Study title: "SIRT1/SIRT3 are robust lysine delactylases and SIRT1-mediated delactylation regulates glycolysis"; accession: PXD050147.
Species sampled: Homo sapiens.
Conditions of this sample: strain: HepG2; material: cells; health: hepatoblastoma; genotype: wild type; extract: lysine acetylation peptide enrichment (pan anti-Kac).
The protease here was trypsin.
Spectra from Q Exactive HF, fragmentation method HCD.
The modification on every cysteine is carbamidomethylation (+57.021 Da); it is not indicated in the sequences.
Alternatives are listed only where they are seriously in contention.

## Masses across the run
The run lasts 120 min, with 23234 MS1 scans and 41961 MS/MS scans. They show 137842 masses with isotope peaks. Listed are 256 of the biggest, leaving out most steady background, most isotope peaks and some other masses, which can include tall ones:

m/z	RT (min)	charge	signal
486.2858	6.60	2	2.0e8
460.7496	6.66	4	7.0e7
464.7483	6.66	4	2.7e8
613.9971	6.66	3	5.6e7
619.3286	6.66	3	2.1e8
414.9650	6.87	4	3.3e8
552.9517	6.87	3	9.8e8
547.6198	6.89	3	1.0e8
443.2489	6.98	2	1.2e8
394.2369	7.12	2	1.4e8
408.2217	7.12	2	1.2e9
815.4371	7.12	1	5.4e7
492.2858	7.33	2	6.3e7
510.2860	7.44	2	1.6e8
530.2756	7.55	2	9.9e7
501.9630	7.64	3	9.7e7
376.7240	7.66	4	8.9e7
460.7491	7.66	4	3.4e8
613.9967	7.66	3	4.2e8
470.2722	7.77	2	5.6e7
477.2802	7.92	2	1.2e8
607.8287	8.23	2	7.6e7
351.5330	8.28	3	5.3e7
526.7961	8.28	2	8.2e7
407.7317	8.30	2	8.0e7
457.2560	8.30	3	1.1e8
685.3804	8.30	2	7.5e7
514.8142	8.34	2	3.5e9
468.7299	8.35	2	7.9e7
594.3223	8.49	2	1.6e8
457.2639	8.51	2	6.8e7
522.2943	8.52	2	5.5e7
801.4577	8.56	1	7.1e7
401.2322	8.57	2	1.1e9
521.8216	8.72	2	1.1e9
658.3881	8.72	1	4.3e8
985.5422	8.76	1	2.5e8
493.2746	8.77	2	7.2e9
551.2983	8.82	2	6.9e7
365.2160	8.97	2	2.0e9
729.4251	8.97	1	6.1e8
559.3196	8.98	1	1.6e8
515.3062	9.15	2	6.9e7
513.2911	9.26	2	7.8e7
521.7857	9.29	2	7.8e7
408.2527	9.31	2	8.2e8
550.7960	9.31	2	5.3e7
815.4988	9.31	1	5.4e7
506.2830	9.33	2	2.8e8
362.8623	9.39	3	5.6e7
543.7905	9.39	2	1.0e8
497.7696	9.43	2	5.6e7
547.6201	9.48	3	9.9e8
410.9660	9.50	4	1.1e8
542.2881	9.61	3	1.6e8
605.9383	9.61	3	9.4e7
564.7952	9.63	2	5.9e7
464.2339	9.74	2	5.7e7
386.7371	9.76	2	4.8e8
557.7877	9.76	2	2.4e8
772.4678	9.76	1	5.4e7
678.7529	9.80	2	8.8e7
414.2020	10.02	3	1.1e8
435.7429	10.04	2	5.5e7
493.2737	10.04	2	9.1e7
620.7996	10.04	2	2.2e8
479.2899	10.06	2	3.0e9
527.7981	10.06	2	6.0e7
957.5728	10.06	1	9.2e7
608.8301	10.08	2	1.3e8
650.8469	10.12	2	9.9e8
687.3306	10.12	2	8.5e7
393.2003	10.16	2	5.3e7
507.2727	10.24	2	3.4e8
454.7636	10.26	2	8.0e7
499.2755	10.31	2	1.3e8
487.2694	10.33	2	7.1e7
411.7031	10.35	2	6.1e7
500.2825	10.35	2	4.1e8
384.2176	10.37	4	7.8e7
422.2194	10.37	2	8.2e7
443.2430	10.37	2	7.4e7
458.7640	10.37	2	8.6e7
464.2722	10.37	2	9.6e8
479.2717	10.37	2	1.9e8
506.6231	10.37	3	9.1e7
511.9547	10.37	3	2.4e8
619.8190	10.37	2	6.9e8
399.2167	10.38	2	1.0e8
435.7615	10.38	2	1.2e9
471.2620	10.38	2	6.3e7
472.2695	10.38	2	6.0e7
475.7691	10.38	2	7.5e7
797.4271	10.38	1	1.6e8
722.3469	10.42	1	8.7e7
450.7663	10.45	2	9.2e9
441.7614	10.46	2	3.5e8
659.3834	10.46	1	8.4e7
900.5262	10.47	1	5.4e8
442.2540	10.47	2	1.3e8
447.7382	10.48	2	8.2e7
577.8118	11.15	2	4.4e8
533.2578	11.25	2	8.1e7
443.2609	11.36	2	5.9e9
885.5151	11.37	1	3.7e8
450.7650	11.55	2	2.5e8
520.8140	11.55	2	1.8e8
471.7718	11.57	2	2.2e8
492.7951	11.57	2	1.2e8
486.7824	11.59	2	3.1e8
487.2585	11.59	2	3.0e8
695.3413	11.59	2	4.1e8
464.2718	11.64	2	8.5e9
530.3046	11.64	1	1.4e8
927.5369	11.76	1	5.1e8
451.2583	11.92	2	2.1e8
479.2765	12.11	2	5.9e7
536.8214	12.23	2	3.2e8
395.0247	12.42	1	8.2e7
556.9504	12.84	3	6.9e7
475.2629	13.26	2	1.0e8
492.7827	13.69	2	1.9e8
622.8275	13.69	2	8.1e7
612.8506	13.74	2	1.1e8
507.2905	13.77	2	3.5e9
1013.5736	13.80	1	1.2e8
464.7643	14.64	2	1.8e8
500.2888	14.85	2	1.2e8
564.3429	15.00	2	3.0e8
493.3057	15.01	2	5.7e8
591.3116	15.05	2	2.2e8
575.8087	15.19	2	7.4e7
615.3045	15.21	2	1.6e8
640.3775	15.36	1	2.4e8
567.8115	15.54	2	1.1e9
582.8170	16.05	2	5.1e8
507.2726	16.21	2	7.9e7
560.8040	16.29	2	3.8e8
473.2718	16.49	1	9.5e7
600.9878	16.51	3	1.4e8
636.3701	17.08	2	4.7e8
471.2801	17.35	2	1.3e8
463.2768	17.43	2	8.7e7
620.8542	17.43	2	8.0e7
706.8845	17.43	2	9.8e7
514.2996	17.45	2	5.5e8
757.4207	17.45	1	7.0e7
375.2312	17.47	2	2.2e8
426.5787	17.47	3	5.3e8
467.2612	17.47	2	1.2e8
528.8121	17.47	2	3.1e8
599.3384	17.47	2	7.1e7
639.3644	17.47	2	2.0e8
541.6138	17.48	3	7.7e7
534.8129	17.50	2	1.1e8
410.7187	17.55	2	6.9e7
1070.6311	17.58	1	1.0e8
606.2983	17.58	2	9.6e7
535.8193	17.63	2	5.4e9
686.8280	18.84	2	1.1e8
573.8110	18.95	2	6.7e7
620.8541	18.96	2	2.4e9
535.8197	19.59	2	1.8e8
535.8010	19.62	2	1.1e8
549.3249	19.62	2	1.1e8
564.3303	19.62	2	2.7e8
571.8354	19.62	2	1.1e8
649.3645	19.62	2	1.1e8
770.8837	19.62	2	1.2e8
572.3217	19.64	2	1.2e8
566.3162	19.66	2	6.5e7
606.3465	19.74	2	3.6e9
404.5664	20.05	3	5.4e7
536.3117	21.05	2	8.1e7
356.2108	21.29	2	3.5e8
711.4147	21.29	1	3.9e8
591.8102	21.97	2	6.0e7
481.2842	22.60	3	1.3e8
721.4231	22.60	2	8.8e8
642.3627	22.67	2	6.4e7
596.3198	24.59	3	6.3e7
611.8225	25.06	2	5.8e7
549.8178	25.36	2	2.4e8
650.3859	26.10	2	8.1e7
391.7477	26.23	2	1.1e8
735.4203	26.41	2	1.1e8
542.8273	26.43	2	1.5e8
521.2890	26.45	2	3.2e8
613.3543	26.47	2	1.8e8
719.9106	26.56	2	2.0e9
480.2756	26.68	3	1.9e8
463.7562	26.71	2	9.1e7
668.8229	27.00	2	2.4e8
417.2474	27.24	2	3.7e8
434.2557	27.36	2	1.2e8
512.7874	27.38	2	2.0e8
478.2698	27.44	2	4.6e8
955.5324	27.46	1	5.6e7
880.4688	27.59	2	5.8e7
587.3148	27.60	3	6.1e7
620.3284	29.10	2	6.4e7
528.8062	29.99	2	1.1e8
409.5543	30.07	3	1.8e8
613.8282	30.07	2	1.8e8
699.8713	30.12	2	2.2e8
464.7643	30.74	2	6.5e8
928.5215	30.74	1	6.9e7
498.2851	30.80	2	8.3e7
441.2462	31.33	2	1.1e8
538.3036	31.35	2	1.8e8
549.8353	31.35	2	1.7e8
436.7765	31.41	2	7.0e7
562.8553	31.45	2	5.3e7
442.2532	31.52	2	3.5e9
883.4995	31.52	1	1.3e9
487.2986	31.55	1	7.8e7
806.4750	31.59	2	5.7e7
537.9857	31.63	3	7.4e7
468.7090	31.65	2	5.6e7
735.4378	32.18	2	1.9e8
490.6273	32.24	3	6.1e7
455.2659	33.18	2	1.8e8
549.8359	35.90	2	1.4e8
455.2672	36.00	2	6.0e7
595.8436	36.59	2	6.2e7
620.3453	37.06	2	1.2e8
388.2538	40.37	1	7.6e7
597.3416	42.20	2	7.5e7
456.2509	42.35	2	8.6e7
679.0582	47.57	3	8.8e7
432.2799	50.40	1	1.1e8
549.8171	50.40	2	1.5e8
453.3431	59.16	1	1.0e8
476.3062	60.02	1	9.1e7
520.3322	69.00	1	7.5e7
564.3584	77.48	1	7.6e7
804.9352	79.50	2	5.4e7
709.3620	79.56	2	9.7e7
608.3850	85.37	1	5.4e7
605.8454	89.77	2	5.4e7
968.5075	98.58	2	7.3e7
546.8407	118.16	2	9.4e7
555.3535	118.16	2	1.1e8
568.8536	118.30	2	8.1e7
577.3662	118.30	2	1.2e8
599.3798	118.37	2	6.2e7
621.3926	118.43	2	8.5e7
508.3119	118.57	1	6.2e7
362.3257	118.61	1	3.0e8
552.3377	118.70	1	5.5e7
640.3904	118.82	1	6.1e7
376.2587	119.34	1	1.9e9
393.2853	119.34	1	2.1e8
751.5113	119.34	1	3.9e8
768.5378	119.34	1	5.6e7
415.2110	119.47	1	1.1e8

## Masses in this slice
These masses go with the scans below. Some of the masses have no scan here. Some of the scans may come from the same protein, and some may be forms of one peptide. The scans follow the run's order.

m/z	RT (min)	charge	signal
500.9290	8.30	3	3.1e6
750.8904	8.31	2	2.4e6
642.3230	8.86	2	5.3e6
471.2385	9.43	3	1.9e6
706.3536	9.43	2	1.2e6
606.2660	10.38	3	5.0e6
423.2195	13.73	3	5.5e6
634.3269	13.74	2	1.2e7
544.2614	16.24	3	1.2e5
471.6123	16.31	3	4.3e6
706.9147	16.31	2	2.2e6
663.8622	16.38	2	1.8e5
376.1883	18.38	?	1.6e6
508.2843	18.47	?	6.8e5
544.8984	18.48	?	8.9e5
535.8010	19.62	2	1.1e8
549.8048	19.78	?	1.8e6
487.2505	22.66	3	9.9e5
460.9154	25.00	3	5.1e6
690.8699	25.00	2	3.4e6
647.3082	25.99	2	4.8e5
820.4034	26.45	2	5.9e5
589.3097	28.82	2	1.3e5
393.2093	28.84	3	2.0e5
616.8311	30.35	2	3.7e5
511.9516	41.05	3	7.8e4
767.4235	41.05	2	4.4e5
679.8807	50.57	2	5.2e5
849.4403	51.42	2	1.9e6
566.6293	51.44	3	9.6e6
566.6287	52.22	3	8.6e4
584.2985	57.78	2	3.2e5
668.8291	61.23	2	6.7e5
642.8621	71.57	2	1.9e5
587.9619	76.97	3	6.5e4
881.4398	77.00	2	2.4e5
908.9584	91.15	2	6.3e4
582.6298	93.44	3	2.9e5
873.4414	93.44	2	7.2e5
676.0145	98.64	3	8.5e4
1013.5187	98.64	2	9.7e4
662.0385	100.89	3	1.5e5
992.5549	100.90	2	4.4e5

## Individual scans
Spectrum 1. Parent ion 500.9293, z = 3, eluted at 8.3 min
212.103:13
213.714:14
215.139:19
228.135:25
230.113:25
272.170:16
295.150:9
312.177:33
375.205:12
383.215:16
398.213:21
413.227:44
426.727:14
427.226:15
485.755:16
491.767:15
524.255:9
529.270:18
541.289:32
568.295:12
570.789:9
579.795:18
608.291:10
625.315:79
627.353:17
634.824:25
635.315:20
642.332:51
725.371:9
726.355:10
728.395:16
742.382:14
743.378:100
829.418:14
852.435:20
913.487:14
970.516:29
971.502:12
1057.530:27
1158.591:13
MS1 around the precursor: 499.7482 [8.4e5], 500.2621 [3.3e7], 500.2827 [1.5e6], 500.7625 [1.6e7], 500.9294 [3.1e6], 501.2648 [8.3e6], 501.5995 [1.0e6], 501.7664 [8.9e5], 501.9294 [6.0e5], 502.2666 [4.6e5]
Peak annotations:
312.177,y2
413.227,y3
541.289,y4
642.332,y5
743.378,y6
913.487,y7
970.516,y8
485.755,y8++
1057.530,y9
529.270,y9++
1158.591,y10
579.795,y10++
215.139,b2
295.150,y2-NH3
524.255,y4-NH3
625.315,y5-NH3
725.371,y6-H2O
726.355,y6-NH3
570.789,y10-H2O++
634.824,y11-H2O++
635.315,y11-NH3++
427.226,b4-NH3
212.103,internal TQ-H2O
228.135,internal GK[+42.0106]
230.113,internal TQ
Proposed sequence: LTQTSGK[+42.0106]TTQTHR, probability 99%

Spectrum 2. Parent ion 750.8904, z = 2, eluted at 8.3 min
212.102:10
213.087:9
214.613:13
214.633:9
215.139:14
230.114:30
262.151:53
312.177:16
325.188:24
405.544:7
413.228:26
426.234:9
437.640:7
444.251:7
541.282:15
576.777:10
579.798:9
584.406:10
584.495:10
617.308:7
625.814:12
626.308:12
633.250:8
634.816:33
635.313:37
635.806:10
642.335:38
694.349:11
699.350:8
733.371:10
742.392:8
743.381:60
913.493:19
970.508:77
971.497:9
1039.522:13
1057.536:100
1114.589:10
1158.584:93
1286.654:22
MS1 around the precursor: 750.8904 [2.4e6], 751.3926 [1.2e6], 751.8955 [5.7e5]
The same neutral mass as scan 1, at another charge and at about the same time. Shared peaks include that scan's y4, y5, y6, y7, y8, y9, y10 and y10++.
Peak annotations:
312.177,y2
413.228,y3
541.282,y4
642.335,y5
743.381,y6
913.493,y7
970.508,y8
1057.536,y9
1158.584,y10
579.798,y10++
1286.654,y11
694.349,y12++
215.139,b2
444.251,b4
1039.522,y9-H2O
634.816,y11-H2O++
635.313,y11-NH3++
325.188,b3-H2O
426.234,b4-H2O
742.392,parent-NH3++
212.102,internal TQ-H2O
230.114,internal TQ
Proposed sequence: LTQTSGK[+42.0106]TTQTHR, probability 99%

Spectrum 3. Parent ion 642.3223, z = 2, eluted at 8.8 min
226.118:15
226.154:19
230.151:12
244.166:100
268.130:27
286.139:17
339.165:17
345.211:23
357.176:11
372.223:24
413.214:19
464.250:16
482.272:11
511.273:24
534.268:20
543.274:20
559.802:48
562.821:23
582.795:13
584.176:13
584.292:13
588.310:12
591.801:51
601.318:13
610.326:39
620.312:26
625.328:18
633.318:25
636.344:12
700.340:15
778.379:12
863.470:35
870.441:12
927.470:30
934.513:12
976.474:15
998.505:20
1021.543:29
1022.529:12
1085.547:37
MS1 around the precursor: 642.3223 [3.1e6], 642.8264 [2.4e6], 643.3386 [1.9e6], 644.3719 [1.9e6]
Peak annotations:
244.166,y2
345.211,y3
482.272,y4
700.340,y6
870.441,y7
927.470,y8
998.505,y9
1085.547,y10
543.274,y10++
591.801,y11++
286.139,b3
357.176,b4
226.154,y2-H2O
636.344,y6-CH4SO
863.470,y8-CH4SO
934.513,y9-CH4SO
1021.543,y10-CH4SO
511.273,y10-CH4SO++
534.268,y10-H2O++
559.802,y11-CH4SO++
582.795,y11-H2O++
268.130,b3-H2O
339.165,b4-H2O
610.326,parent-CH4SO++
633.318,parent-H2O++
Proposed sequence: TPSAGK[+42.0106]AM[+15.9949]HTPK, probability 99%

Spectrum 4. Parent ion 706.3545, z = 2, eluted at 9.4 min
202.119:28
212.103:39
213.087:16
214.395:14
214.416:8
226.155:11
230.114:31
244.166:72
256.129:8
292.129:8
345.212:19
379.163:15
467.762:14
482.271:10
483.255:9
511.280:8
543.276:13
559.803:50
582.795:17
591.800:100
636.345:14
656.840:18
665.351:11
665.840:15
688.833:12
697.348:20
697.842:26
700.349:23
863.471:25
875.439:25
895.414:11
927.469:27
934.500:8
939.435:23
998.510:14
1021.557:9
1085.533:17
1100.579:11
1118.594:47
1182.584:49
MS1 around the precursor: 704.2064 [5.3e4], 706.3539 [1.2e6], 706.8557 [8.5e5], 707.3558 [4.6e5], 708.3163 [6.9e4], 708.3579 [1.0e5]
Relative to scan 3, the neutral mass is about 128.06 Da heavier. The peaks in common include scan 3's y3, y4, y6, y8, y9, y10, y10++ and y11++.
Peak annotations:
244.166,y2
345.212,y3
482.271,y4
700.349,y6
927.469,y8
998.510,y9
1085.533,y10
543.276,y10++
1182.584,y11
591.800,y11++
230.114,b2
226.155,y2-H2O
636.345,y6-CH4SO
863.471,y8-CH4SO
1118.594,y11-CH4SO
559.803,y11-CH4SO++
582.795,y11-H2O++
212.103,b2-H2O
213.087,b2-NH3
202.119,a2
697.348,parent-H2O++
697.842,parent-NH3++
256.129,internal PSA
483.255,internal PSAGK[+42.0106]
Proposed sequence: QTPSAGK[+42.0106]AM[+15.9949]HTPK, probability 99%

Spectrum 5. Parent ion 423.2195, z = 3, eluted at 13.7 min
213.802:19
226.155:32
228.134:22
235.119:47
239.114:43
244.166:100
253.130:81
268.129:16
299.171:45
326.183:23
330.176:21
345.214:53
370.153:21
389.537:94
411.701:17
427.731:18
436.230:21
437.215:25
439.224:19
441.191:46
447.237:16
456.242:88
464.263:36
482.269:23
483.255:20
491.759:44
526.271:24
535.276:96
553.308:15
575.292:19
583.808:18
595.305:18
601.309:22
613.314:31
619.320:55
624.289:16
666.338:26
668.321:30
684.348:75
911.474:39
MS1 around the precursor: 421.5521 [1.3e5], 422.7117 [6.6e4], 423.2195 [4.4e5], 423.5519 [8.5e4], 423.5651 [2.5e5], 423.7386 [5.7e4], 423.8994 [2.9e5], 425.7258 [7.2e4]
Against scan 3, the neutral mass is about 15.99 Da lighter. Recurring here: scan 3's y2, y3 and y4. Shifted by that mass, divided by the ion's charge: that scan's y6 to 684.348, y8 to 911.474, y10++ to 535.276, y11++ to 583.808.
Peak annotations:
244.166,y2
345.214,y3
482.269,y4
613.314,y5
684.348,y6
427.731,y7++
911.474,y8
456.242,y8++
491.759,y9++
535.276,y10++
583.808,y11++
389.537,y11+++
226.155,y2-H2O
464.263,y4-H2O
595.305,y5-H2O
666.338,y6-H2O
447.237,y8-H2O++
526.271,y10-H2O++
575.292,y11-NH3++
268.129,b3-H2O
228.134,internal GK[+42.0106]
239.114,internal HT
299.171,internal AGK[+42.0106]
370.153,internal MHT
441.191,internal AMHT
483.255,internal PSAGK[+42.0106]
Proposed sequence: TPSAGK[+42.0106]AMHTPK, probability 99%

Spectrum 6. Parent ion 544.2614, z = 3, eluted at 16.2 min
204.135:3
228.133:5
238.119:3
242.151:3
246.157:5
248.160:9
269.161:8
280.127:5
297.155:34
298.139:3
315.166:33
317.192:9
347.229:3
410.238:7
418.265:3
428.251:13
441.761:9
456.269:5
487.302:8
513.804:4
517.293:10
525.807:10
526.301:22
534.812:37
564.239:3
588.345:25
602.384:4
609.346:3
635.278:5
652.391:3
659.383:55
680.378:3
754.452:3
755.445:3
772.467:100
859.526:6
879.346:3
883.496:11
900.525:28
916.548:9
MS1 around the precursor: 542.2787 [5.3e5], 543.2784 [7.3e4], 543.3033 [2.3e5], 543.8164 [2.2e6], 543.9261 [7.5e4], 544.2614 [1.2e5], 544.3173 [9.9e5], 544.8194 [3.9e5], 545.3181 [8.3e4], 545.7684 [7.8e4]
Peak annotations:
564.239,y4
635.278,y5
879.346,y7
609.346,b6
680.378,b7
Proposed sequence: ARPGGK[+42.0106]AADEAMEER picked at isotope +1, probability 80%

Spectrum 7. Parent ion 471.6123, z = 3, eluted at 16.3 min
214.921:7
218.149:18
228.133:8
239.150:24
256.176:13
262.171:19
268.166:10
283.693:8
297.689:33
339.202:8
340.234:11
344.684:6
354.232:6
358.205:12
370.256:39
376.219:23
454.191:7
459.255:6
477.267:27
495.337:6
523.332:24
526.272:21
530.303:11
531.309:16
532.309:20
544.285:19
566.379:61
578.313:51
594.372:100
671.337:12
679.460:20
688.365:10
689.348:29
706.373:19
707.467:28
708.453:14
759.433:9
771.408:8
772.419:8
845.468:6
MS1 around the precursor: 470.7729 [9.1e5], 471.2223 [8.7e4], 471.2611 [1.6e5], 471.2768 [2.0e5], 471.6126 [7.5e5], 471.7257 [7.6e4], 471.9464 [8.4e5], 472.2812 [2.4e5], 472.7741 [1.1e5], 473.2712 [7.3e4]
Peak annotations:
218.149,y2
376.219,y4
477.267,y5
578.313,y6
706.373,y7
256.176,b2
523.332,b4
262.171,b4++
594.372,b5
297.689,b5++
354.232,b6++
358.205,y4-H2O
459.255,y5-H2O
688.365,y7-H2O
689.348,y7-NH3
344.684,y7-H2O++
239.150,b2-NH3
495.337,a4
566.379,a5
268.166,internal PK[+42.0106]
339.202,internal PK[+42.0106]A
Proposed sequence: VRPK[+42.0106]ALQTTGTAK, probability 99%

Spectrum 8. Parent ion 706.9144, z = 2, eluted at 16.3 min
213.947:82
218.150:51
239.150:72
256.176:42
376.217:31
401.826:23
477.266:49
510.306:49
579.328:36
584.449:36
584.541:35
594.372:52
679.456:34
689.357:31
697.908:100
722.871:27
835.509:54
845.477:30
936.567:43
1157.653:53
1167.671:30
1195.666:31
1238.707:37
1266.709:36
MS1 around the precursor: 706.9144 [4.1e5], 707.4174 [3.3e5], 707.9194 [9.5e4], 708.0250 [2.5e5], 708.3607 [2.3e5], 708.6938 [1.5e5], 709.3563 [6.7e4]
The same neutral mass as scan 7, at another charge and at about the same time. Recurring here: that scan's b2, b5, y2, y4 and y5.
Peak annotations:
218.150,y2
376.217,y4
477.266,y5
1157.653,y11
579.328,y11++
256.176,b2
594.372,b5
835.509,b7
936.567,b8
1195.666,b11
1266.709,b12
239.150,b2-NH3
510.306,b9-H2O++
697.908,parent-H2O++
Proposed sequence: VRPK[+42.0106]ALQTTGTAK, probability 99%

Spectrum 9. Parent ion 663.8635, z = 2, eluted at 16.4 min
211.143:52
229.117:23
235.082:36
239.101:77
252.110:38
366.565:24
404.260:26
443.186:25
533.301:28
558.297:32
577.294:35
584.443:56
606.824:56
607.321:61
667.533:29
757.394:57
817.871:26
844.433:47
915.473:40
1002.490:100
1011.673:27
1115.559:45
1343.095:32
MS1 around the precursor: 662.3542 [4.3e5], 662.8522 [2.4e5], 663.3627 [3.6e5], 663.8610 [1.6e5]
Peak annotations:
533.301,y4
757.394,y6
844.433,y7
915.473,y8
1002.490,y9
1115.559,y10
558.297,y10++
606.824,y11++
211.143,b2
607.321,y11++ iso1
Proposed sequence: LPISASHSSK[+42.0106]TR picked at isotope +1, probability 99%

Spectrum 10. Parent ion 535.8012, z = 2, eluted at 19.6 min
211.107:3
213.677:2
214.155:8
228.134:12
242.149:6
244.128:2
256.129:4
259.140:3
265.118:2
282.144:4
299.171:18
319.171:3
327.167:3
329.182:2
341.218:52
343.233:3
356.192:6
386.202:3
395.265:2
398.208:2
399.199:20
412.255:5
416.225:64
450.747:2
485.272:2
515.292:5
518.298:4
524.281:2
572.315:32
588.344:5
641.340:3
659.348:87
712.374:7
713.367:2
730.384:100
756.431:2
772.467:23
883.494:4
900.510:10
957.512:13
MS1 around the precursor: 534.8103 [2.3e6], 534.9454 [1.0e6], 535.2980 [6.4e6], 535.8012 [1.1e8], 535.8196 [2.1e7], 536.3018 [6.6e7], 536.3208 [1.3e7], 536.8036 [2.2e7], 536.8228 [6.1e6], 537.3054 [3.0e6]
Peak annotations:
319.171,y3
416.225,y4
515.292,y5
572.315,y6
659.348,y7
730.384,y8
450.747,y9++
957.512,y10
341.218,b3
412.255,b4
399.199,y4-NH3
641.340,y7-H2O
712.374,y8-H2O
214.155,internal K[+42.0106]A-CO
228.134,internal GK[+42.0106]
242.149,internal K[+42.0106]A
244.128,internal SGV
299.171,internal GK[+42.0106]A
329.182,internal K[+42.0106]AS
386.202,internal GK[+42.0106]AS
Proposed sequence: LGK[+42.0106]ASGVPSGR, probability 99%

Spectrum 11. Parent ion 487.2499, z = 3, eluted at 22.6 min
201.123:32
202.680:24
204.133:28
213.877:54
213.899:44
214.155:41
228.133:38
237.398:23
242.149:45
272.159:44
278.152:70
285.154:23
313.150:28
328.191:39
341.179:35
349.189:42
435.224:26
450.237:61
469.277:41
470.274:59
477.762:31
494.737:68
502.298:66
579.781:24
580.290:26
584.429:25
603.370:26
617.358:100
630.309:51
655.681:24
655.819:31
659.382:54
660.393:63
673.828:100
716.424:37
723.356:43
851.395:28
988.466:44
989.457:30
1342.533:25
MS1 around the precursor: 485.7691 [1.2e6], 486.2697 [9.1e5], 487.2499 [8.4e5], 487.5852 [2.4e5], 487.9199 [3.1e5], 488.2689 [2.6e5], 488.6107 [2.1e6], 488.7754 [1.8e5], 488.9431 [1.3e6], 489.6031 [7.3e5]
Peak annotations:
278.152,y2
349.189,y3
450.237,y4
723.356,y6
988.466,y8
494.737,y8++
630.309,y10++
673.828,y11++
201.123,b2
Proposed sequence: ISTK[+42.0106]HQCITAMK, probability 99%

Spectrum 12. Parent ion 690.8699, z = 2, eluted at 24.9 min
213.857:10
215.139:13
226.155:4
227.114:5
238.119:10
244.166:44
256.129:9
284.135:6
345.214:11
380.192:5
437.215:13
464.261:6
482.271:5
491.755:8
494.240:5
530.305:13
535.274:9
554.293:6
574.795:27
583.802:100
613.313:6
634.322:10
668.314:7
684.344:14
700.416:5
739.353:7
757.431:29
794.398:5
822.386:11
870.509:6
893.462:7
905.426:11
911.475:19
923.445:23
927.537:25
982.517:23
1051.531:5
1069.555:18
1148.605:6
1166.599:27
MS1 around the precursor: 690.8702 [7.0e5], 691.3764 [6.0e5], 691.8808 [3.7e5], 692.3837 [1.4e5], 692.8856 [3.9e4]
Against scan 5, this peptide measures about 113.09 Da heavier. Shared peaks include that scan's y3, y4, y5, y6, y8, y9++, y10++ and y11++.
Peak annotations:
244.166,y2
345.214,y3
482.271,y4
613.313,y5
684.344,y6
911.475,y8
982.517,y9
491.755,y9++
1069.555,y10
535.274,y10++
1166.599,y11
583.802,y11++
634.322,y12++
215.139,b2
226.155,y2-H2O
464.261,y4-H2O
893.462,y8-H2O
1051.531,y10-H2O
1148.605,y11-H2O
574.795,y11-H2O++
238.119,internal PSA-H2O
256.129,internal PSA
554.293,internal PSAGK[+42.0106]A
Proposed sequence: LTPSAGK[+42.0106]AMHTPK, probability 99%

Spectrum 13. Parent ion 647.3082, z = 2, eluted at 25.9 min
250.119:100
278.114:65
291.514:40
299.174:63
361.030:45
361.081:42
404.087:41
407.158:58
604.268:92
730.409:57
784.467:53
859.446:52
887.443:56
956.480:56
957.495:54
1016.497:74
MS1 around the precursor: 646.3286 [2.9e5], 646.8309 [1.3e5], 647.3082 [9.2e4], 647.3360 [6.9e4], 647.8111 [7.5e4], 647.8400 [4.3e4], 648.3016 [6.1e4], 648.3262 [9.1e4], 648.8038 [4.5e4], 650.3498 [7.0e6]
Peak annotations:
604.268,y5
887.443,y7
1016.497,y8
278.114,b2
407.158,b3
250.119,a2
Proposed sequence: NYEIK[+42.0106]NEADR, probability 90%

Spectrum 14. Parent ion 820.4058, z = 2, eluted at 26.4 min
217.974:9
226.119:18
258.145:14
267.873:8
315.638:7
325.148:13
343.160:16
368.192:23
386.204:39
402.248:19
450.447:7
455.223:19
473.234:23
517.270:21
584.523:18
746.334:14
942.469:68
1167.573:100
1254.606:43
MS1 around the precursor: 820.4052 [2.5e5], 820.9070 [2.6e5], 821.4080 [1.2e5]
Peak annotations:
402.248,y3
517.270,y4
746.334,y6
942.469,y8
1167.573,y10
1254.606,y11
386.204,b3
473.234,b4
368.192,b3-H2O
455.223,b4-H2O
226.119,internal PQ
258.145,internal K[+42.0106]S
343.160,internal DNI
Proposed sequence: NTK[+42.0106]SPQPVNDDNIR, probability 60% / [+42.0106]-NTKSPQPVNDDNIR, probability 30%
The doubt is over which residue is modified.

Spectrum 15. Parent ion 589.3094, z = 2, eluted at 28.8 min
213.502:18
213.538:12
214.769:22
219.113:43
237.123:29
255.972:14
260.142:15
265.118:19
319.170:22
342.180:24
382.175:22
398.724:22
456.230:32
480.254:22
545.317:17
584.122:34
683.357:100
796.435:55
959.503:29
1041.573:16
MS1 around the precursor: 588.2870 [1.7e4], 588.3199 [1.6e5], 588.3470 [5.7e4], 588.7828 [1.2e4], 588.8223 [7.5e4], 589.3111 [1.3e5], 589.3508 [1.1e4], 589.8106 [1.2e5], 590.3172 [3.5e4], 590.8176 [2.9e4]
Peak annotations:
319.170,y3
456.230,y4
683.357,y6
342.180,y6++
796.435,y7
398.724,y7++
959.503,y8
480.254,y8++
219.113,b2
382.175,b3
Proposed sequence: AFYLGK[+42.0106]HSGR, probability 99%

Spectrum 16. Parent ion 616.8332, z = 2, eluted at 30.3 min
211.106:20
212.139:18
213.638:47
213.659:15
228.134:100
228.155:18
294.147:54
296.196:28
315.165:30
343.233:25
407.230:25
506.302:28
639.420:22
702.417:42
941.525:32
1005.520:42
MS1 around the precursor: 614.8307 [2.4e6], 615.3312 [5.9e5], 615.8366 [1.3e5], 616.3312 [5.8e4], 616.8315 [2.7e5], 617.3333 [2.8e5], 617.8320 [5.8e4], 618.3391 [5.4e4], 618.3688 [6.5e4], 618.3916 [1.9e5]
Peak annotations:
294.147,y2
407.230,y3
506.302,y4
702.417,y6
1005.520,y9
228.134,b2
315.165,b3
343.233,y3-CH4SO
941.525,y9-CH4SO
211.106,b2-NH3
296.196,internal PVV
Proposed sequence: GK[+42.0106]SSEPVVIM[+15.9949]K, probability 98%

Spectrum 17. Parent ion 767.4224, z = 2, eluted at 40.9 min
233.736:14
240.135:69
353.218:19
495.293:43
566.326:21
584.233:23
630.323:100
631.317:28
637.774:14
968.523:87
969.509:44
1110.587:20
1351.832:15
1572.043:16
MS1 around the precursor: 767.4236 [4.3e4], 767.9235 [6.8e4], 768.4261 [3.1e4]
Peak annotations:
630.323,y8
968.523,y11
1110.587,y13
240.135,b3
353.218,b4
495.293,b6
566.326,b7
Proposed sequence: PAALAAAPAK[+42.0106]PGGAGGSK, probability 90%

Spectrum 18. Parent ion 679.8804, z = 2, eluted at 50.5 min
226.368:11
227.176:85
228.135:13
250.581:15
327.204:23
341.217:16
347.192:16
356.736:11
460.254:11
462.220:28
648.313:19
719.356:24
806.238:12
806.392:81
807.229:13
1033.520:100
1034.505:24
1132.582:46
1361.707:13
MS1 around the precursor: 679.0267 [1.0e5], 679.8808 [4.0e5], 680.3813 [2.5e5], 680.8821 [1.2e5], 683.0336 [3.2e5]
Peak annotations:
347.192,y3
462.220,y4
648.313,y6
719.356,y7
806.392,y8
1033.520,y10
1132.582,y11
227.176,b2
228.135,internal GK[+42.0106]
327.204,internal VGK[+42.0106]
Proposed sequence: LLVGK[+42.0106]SASVDAEK, probability 99%

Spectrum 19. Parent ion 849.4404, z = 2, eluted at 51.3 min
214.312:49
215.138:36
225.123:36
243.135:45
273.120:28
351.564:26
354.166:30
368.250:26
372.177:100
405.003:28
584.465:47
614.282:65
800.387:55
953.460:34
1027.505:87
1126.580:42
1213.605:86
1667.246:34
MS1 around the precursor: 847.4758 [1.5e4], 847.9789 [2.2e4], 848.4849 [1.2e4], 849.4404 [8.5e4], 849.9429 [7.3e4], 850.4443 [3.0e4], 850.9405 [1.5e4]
Peak annotations:
614.282,y5
800.387,y7
1027.505,y9
1126.580,y10
1213.605,y11
243.135,b2
372.177,b3
953.460,y8-NH3
225.123,b2-H2O
354.166,b3-H2O
215.138,a2
Proposed sequence: ELEISVGK[+42.0106]SVSHENK, probability 99%

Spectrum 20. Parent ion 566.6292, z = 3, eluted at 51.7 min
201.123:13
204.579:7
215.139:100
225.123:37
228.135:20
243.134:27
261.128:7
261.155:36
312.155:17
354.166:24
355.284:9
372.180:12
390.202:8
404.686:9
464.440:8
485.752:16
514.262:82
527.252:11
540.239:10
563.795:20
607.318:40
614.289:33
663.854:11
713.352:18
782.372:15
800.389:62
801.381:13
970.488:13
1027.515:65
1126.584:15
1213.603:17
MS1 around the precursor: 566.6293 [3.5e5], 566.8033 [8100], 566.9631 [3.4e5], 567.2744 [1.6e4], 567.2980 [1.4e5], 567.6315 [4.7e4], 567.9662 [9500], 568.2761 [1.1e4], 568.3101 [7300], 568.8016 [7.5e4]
The same neutral mass as scan 19, at another charge and at about the same time. Shared peaks include scan 19's b2, b3, y5, y7, y9, y10 and y11.
Peak annotations:
261.155,y2
390.202,y3
527.252,y4
614.289,y5
713.352,y6
800.389,y7
970.488,y8
485.752,y8++
1027.515,y9
514.262,y9++
1126.584,y10
563.795,y10++
1213.603,y11
607.318,y11++
663.854,y12++
243.134,b2
372.180,b3
782.372,y7-H2O
225.123,b2-H2O
354.166,b3-H2O
215.139,a2
201.123,internal IS
228.135,internal GK[+42.0106]
Proposed sequence: ELEISVGK[+42.0106]SVSHENK, probability 99%

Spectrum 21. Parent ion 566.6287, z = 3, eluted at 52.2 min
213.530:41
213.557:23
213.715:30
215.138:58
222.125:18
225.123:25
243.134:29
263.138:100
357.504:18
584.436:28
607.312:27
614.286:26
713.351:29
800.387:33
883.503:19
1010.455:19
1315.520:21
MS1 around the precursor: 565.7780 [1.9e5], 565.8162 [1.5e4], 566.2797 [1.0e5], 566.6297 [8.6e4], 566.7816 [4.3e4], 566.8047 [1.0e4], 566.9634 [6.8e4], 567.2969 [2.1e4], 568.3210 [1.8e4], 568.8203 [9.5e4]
Same precursor as scan 20. Shared peaks include that scan's b2, y5, y6, y7 and y11++.
Peak annotations:
614.286,y5
713.351,y6
800.387,y7
607.312,y11++
243.134,b2
225.123,b2-H2O
215.138,a2
Proposed sequence: ELEISVGK[+42.0106]SVSHENK, probability 90%

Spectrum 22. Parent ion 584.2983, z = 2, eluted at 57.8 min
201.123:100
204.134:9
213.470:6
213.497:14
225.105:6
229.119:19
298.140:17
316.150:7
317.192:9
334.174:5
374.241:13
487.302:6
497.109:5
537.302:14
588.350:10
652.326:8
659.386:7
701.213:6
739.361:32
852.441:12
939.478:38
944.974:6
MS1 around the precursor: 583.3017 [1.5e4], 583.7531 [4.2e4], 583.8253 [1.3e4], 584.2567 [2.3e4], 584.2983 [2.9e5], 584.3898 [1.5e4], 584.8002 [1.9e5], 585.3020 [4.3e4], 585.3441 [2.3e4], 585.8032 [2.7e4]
Peak annotations:
204.134,y2
374.241,y3
537.302,y4
652.326,y5
739.361,y6
852.441,y7
939.478,y8
229.119,b2
316.150,b3
298.140,b3-H2O
201.123,a2
334.174,internal YK[+42.0106]
Proposed sequence: DISLSDYK[+42.0106]GK, probability 99%

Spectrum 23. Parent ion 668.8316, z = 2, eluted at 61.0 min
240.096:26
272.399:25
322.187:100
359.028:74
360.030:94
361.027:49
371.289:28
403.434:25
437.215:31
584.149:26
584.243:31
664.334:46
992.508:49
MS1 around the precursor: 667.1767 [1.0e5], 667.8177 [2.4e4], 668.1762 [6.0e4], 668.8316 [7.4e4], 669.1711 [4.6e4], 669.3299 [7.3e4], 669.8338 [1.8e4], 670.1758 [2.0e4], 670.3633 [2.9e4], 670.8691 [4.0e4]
Peak annotations:
322.187,y2
437.215,y3
664.334,y5
992.508,y8
240.096,b3-H2O
Proposed sequence: [+42.0106]-ASGSGTK[+42.0106]NLDFR, probability 90%

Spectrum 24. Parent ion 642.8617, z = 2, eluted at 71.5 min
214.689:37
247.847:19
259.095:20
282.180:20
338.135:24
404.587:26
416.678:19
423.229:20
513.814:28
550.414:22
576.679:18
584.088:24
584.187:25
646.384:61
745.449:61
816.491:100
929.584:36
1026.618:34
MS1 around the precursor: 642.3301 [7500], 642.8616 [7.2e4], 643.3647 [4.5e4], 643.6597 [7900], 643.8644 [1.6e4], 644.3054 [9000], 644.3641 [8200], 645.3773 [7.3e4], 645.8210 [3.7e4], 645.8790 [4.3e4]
Peak annotations:
646.384,y5
745.449,y6
816.491,y7
929.584,y8
1026.618,y9
513.814,y9++
259.095,b2
338.135,b3-H2O
282.180,internal PLA
Proposed sequence: EEPLAVSK[+42.0106]LTR, probability 99%

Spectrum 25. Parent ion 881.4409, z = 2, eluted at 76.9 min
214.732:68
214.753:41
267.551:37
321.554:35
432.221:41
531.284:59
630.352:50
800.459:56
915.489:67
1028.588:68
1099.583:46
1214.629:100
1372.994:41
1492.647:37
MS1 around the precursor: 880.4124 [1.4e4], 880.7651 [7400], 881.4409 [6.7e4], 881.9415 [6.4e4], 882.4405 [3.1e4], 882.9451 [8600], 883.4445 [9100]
Peak annotations:
432.221,y3
531.284,y4
630.352,y5
800.459,y6
915.489,y7
1028.588,y8
1214.629,y10
Proposed sequence: VVDSM[+15.9949]DALDK[+42.0106]VVQER, probability 99%

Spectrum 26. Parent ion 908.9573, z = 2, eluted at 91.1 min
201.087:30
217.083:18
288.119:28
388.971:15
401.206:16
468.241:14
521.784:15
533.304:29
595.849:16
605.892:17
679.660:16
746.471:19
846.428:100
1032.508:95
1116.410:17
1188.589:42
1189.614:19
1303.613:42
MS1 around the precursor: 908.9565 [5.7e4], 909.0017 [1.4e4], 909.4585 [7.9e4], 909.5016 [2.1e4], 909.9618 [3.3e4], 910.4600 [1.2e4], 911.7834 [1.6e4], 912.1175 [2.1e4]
Peak annotations:
533.304,y4
846.428,y7
1032.508,y8
1188.589,y10
1303.613,y11
201.087,b2
401.206,b4
217.083,internal TD
Proposed sequence: AEVTLDGVWPTDK[+42.0106]TSR, probability 90%

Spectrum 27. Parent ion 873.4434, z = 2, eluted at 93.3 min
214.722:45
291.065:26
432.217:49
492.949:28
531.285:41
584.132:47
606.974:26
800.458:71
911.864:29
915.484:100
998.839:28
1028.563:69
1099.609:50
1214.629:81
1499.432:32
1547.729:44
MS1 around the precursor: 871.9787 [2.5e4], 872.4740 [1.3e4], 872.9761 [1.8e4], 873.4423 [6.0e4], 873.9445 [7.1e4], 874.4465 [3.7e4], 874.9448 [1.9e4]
Relative to scan 25, this peptide measures about 16.00 Da lighter. The peaks in common include scan 25's y3, y4, y6, y7 and y10.
Peak annotations:
432.217,y3
531.285,y4
800.458,y6
915.484,y7
1028.563,y8
1099.609,y9
1214.629,y10
1547.729,y13
Proposed sequence: VVDSMDALDK[+42.0106]VVQER, probability 99%

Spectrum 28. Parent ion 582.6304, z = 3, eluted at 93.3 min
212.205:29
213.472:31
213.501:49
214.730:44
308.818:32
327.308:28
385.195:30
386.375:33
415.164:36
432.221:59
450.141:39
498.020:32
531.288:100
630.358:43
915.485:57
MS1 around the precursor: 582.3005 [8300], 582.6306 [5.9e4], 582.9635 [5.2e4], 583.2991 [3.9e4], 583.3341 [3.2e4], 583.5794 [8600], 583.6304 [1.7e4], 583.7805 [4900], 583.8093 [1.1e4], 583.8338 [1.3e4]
The same neutral mass as scan 27, in a different charge state and at about the same time. The peaks in common include that scan's y3, y4 and y7.
Peak annotations:
432.221,y3
531.288,y4
630.358,y5
915.485,y7
Proposed sequence: VVDSMDALDK[+42.0106]VVQER, probability 90%

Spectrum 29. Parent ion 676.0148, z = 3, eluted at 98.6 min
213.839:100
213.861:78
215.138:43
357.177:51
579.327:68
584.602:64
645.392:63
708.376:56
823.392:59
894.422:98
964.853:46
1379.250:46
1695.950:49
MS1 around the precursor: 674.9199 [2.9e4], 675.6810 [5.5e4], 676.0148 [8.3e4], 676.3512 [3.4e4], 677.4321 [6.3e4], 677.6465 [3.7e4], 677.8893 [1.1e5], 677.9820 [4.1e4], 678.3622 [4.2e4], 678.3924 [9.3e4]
Peak annotations:
579.327,y5
708.376,y6
823.392,y7
894.422,y8
215.138,b2
357.177,internal K[+42.0106]AD
Proposed sequence: TIAQDYGVLK[+42.0106]ADEGISFR picked at isotope +1, probability 90%

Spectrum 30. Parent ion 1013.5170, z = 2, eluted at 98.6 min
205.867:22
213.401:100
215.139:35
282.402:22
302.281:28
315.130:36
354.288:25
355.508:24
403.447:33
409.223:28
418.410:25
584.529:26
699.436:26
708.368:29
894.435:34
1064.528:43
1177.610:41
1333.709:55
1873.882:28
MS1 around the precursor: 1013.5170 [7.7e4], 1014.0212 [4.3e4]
Peak annotations:
409.223,y3
708.368,y6
894.435,y8
1064.528,y9
1177.610,y10
1333.709,y12
215.139,b2
315.130,internal AQD
Proposed sequence: TIAQDYGVLK[+42.0106]ADEGISFR picked at isotope +1, probability 90%

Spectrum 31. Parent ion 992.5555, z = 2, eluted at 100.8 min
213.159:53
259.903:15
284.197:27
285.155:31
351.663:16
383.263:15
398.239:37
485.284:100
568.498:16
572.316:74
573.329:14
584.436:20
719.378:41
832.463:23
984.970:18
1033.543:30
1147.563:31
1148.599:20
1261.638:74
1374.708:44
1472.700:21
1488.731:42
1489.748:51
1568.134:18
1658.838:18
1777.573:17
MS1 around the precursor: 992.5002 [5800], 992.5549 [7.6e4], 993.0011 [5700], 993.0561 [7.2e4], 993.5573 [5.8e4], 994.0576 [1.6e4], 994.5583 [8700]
Peak annotations:
485.284,y4
572.316,y5
719.378,y6
832.463,y7
1033.543,y9
1147.563,y10
1261.638,y11
1374.708,y12
1488.731,y13
1658.838,y14
213.159,b2
284.197,internal LK[+42.0106]
285.155,internal K[+42.0106]N
383.263,internal VLK[+42.0106]
398.239,internal LK[+42.0106]N
Proposed sequence: LVLK[+42.0106]NLNNSNLFSPVNR, probability 99%

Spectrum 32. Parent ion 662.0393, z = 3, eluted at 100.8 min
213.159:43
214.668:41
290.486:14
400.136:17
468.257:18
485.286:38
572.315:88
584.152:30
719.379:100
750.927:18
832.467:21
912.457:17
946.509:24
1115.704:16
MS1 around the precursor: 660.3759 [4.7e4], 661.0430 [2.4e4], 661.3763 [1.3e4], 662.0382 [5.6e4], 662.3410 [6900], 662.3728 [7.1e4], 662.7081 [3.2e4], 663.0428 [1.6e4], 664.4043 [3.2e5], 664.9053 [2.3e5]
Same neutral mass as scan 31, at another charge and at about the same time. Recurring here: that scan's b2, y4, y5, y6 and y7.
Peak annotations:
485.286,y4
572.315,y5
719.379,y6
832.467,y7
946.509,y8
213.159,b2
468.257,y4-NH3
Proposed sequence: LVLK[+42.0106]NLNNSNLFSPVNR, probability 90%

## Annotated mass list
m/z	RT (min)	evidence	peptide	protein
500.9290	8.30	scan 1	LTQTSGK[+42.0106]TTQTHR	MKI67
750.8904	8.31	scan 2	LTQTSGK[+42.0106]TTQTHR	MKI67
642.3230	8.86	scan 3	TPSAGK[+42.0106]AM[+15.9949]HTPK	MKI67
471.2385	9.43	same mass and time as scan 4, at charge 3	QTPSAGK[+42.0106]AM[+15.9949]HTPK	MKI67
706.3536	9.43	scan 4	QTPSAGK[+42.0106]AM[+15.9949]HTPK	MKI67
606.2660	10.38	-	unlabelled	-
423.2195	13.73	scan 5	TPSAGK[+42.0106]AMHTPK	MKI67
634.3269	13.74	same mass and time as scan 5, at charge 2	TPSAGK[+42.0106]AMHTPK	MKI67
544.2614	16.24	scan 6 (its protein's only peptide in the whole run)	ARPGGK[+42.0106]AADEAMEER picked at isotope +1 (uncertain)	TRMT1, if the peptide is right (rests on one peptide)
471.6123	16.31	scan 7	VRPK[+42.0106]ALQTTGTAK	NUP98
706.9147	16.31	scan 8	VRPK[+42.0106]ALQTTGTAK	NUP98
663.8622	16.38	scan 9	LPISASHSSK[+42.0106]TR picked at isotope +1	NUP98
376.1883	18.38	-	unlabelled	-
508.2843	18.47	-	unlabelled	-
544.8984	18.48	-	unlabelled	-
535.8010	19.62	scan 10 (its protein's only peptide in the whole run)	LGK[+42.0106]ASGVPSGR	TRMT1 (rests on one peptide)
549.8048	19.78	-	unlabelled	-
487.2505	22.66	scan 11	ISTK[+42.0106]HQCITAMK	NUP98
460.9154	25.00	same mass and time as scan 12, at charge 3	LTPSAGK[+42.0106]AMHTPK	MKI67
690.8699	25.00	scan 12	LTPSAGK[+42.0106]AMHTPK	MKI67
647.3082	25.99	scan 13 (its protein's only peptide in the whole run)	NYEIK[+42.0106]NEADR	ARPC3 (rests on one peptide)
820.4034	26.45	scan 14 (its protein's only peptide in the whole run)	NTK[+42.0106]SPQPVNDDNIR (site uncertain)	MYPN (rests on one peptide)
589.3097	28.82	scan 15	AFYLGK[+42.0106]HSGR	CUL4A
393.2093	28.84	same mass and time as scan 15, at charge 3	AFYLGK[+42.0106]HSGR	CUL4A
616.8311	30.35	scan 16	GK[+42.0106]SSEPVVIM[+15.9949]K	MKI67
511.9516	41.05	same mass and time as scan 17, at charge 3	PAALAAAPAK[+42.0106]PGGAGGSK	CUL4A
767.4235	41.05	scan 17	PAALAAAPAK[+42.0106]PGGAGGSK	CUL4A
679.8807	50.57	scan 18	LLVGK[+42.0106]SASVDAEK	CUL4A (or a close relative)
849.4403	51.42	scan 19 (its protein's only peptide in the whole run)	ELEISVGK[+42.0106]SVSHENK	KAT6A (rests on one peptide)
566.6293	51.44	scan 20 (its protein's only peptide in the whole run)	ELEISVGK[+42.0106]SVSHENK	KAT6A (rests on one peptide)
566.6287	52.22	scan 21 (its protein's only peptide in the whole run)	ELEISVGK[+42.0106]SVSHENK	KAT6A (rests on one peptide)
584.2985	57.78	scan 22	DISLSDYK[+42.0106]GK	PRDX1
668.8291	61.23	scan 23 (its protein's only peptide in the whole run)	[+42.0106]-ASGSGTK[+42.0106]NLDFR	ZMAT2 (rests on one peptide)
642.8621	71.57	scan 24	EEPLAVSK[+42.0106]LTR	MKI67
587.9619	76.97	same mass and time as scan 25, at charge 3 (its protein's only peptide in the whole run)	VVDSM[+15.9949]DALDK[+42.0106]VVQER	MRPL47 (rests on one peptide)
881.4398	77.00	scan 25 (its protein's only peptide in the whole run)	VVDSM[+15.9949]DALDK[+42.0106]VVQER	MRPL47 (rests on one peptide)
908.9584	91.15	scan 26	AEVTLDGVWPTDK[+42.0106]TSR	NUP98
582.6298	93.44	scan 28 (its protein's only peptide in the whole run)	VVDSMDALDK[+42.0106]VVQER	MRPL47 (rests on one peptide)
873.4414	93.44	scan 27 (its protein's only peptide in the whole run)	VVDSMDALDK[+42.0106]VVQER	MRPL47 (rests on one peptide)
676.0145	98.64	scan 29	TIAQDYGVLK[+42.0106]ADEGISFR picked at isotope +1	PRDX1
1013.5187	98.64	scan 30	TIAQDYGVLK[+42.0106]ADEGISFR picked at isotope +1	PRDX1
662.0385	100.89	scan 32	LVLK[+42.0106]NLNNSNLFSPVNR	NUP98
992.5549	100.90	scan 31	LVLK[+42.0106]NLNNSNLFSPVNR	NUP98

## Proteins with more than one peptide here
- Scans 1, 2, 3, 4, 5, 12, 16 and 24: 6 peptides of Proliferation marker protein Ki-67 (MKI67, P46013). These scans cover residues 1531-1542, 1774-1786, 1896-1908, 2018-2030, 2493-2503 and 3039-3049 of its 3256 residues.
- Scans 7, 8, 9, 11, 26, 31 and 32: 5 peptides of Nuclear pore complex protein Nup98-Nup96 (NUP98, P52948). These scans cover residues 182-193, 560-572, 600-616, 819-834 and 1031-1042 of its 1817 residues.
- Scans 15, 17 and 18: 3 peptides of Cullin-4A (CUL4A, Q13619). These scans cover residues 24-41, 461-473 and 556-565 of its 759 residues. 1 of the peptides could also come from a close relative.
- Scans 22, 29 and 30: 2 peptides of Peroxiredoxin-1 (PRDX1, Q06830). These scans cover residues 28-37 and 111-128 of its 199 residues.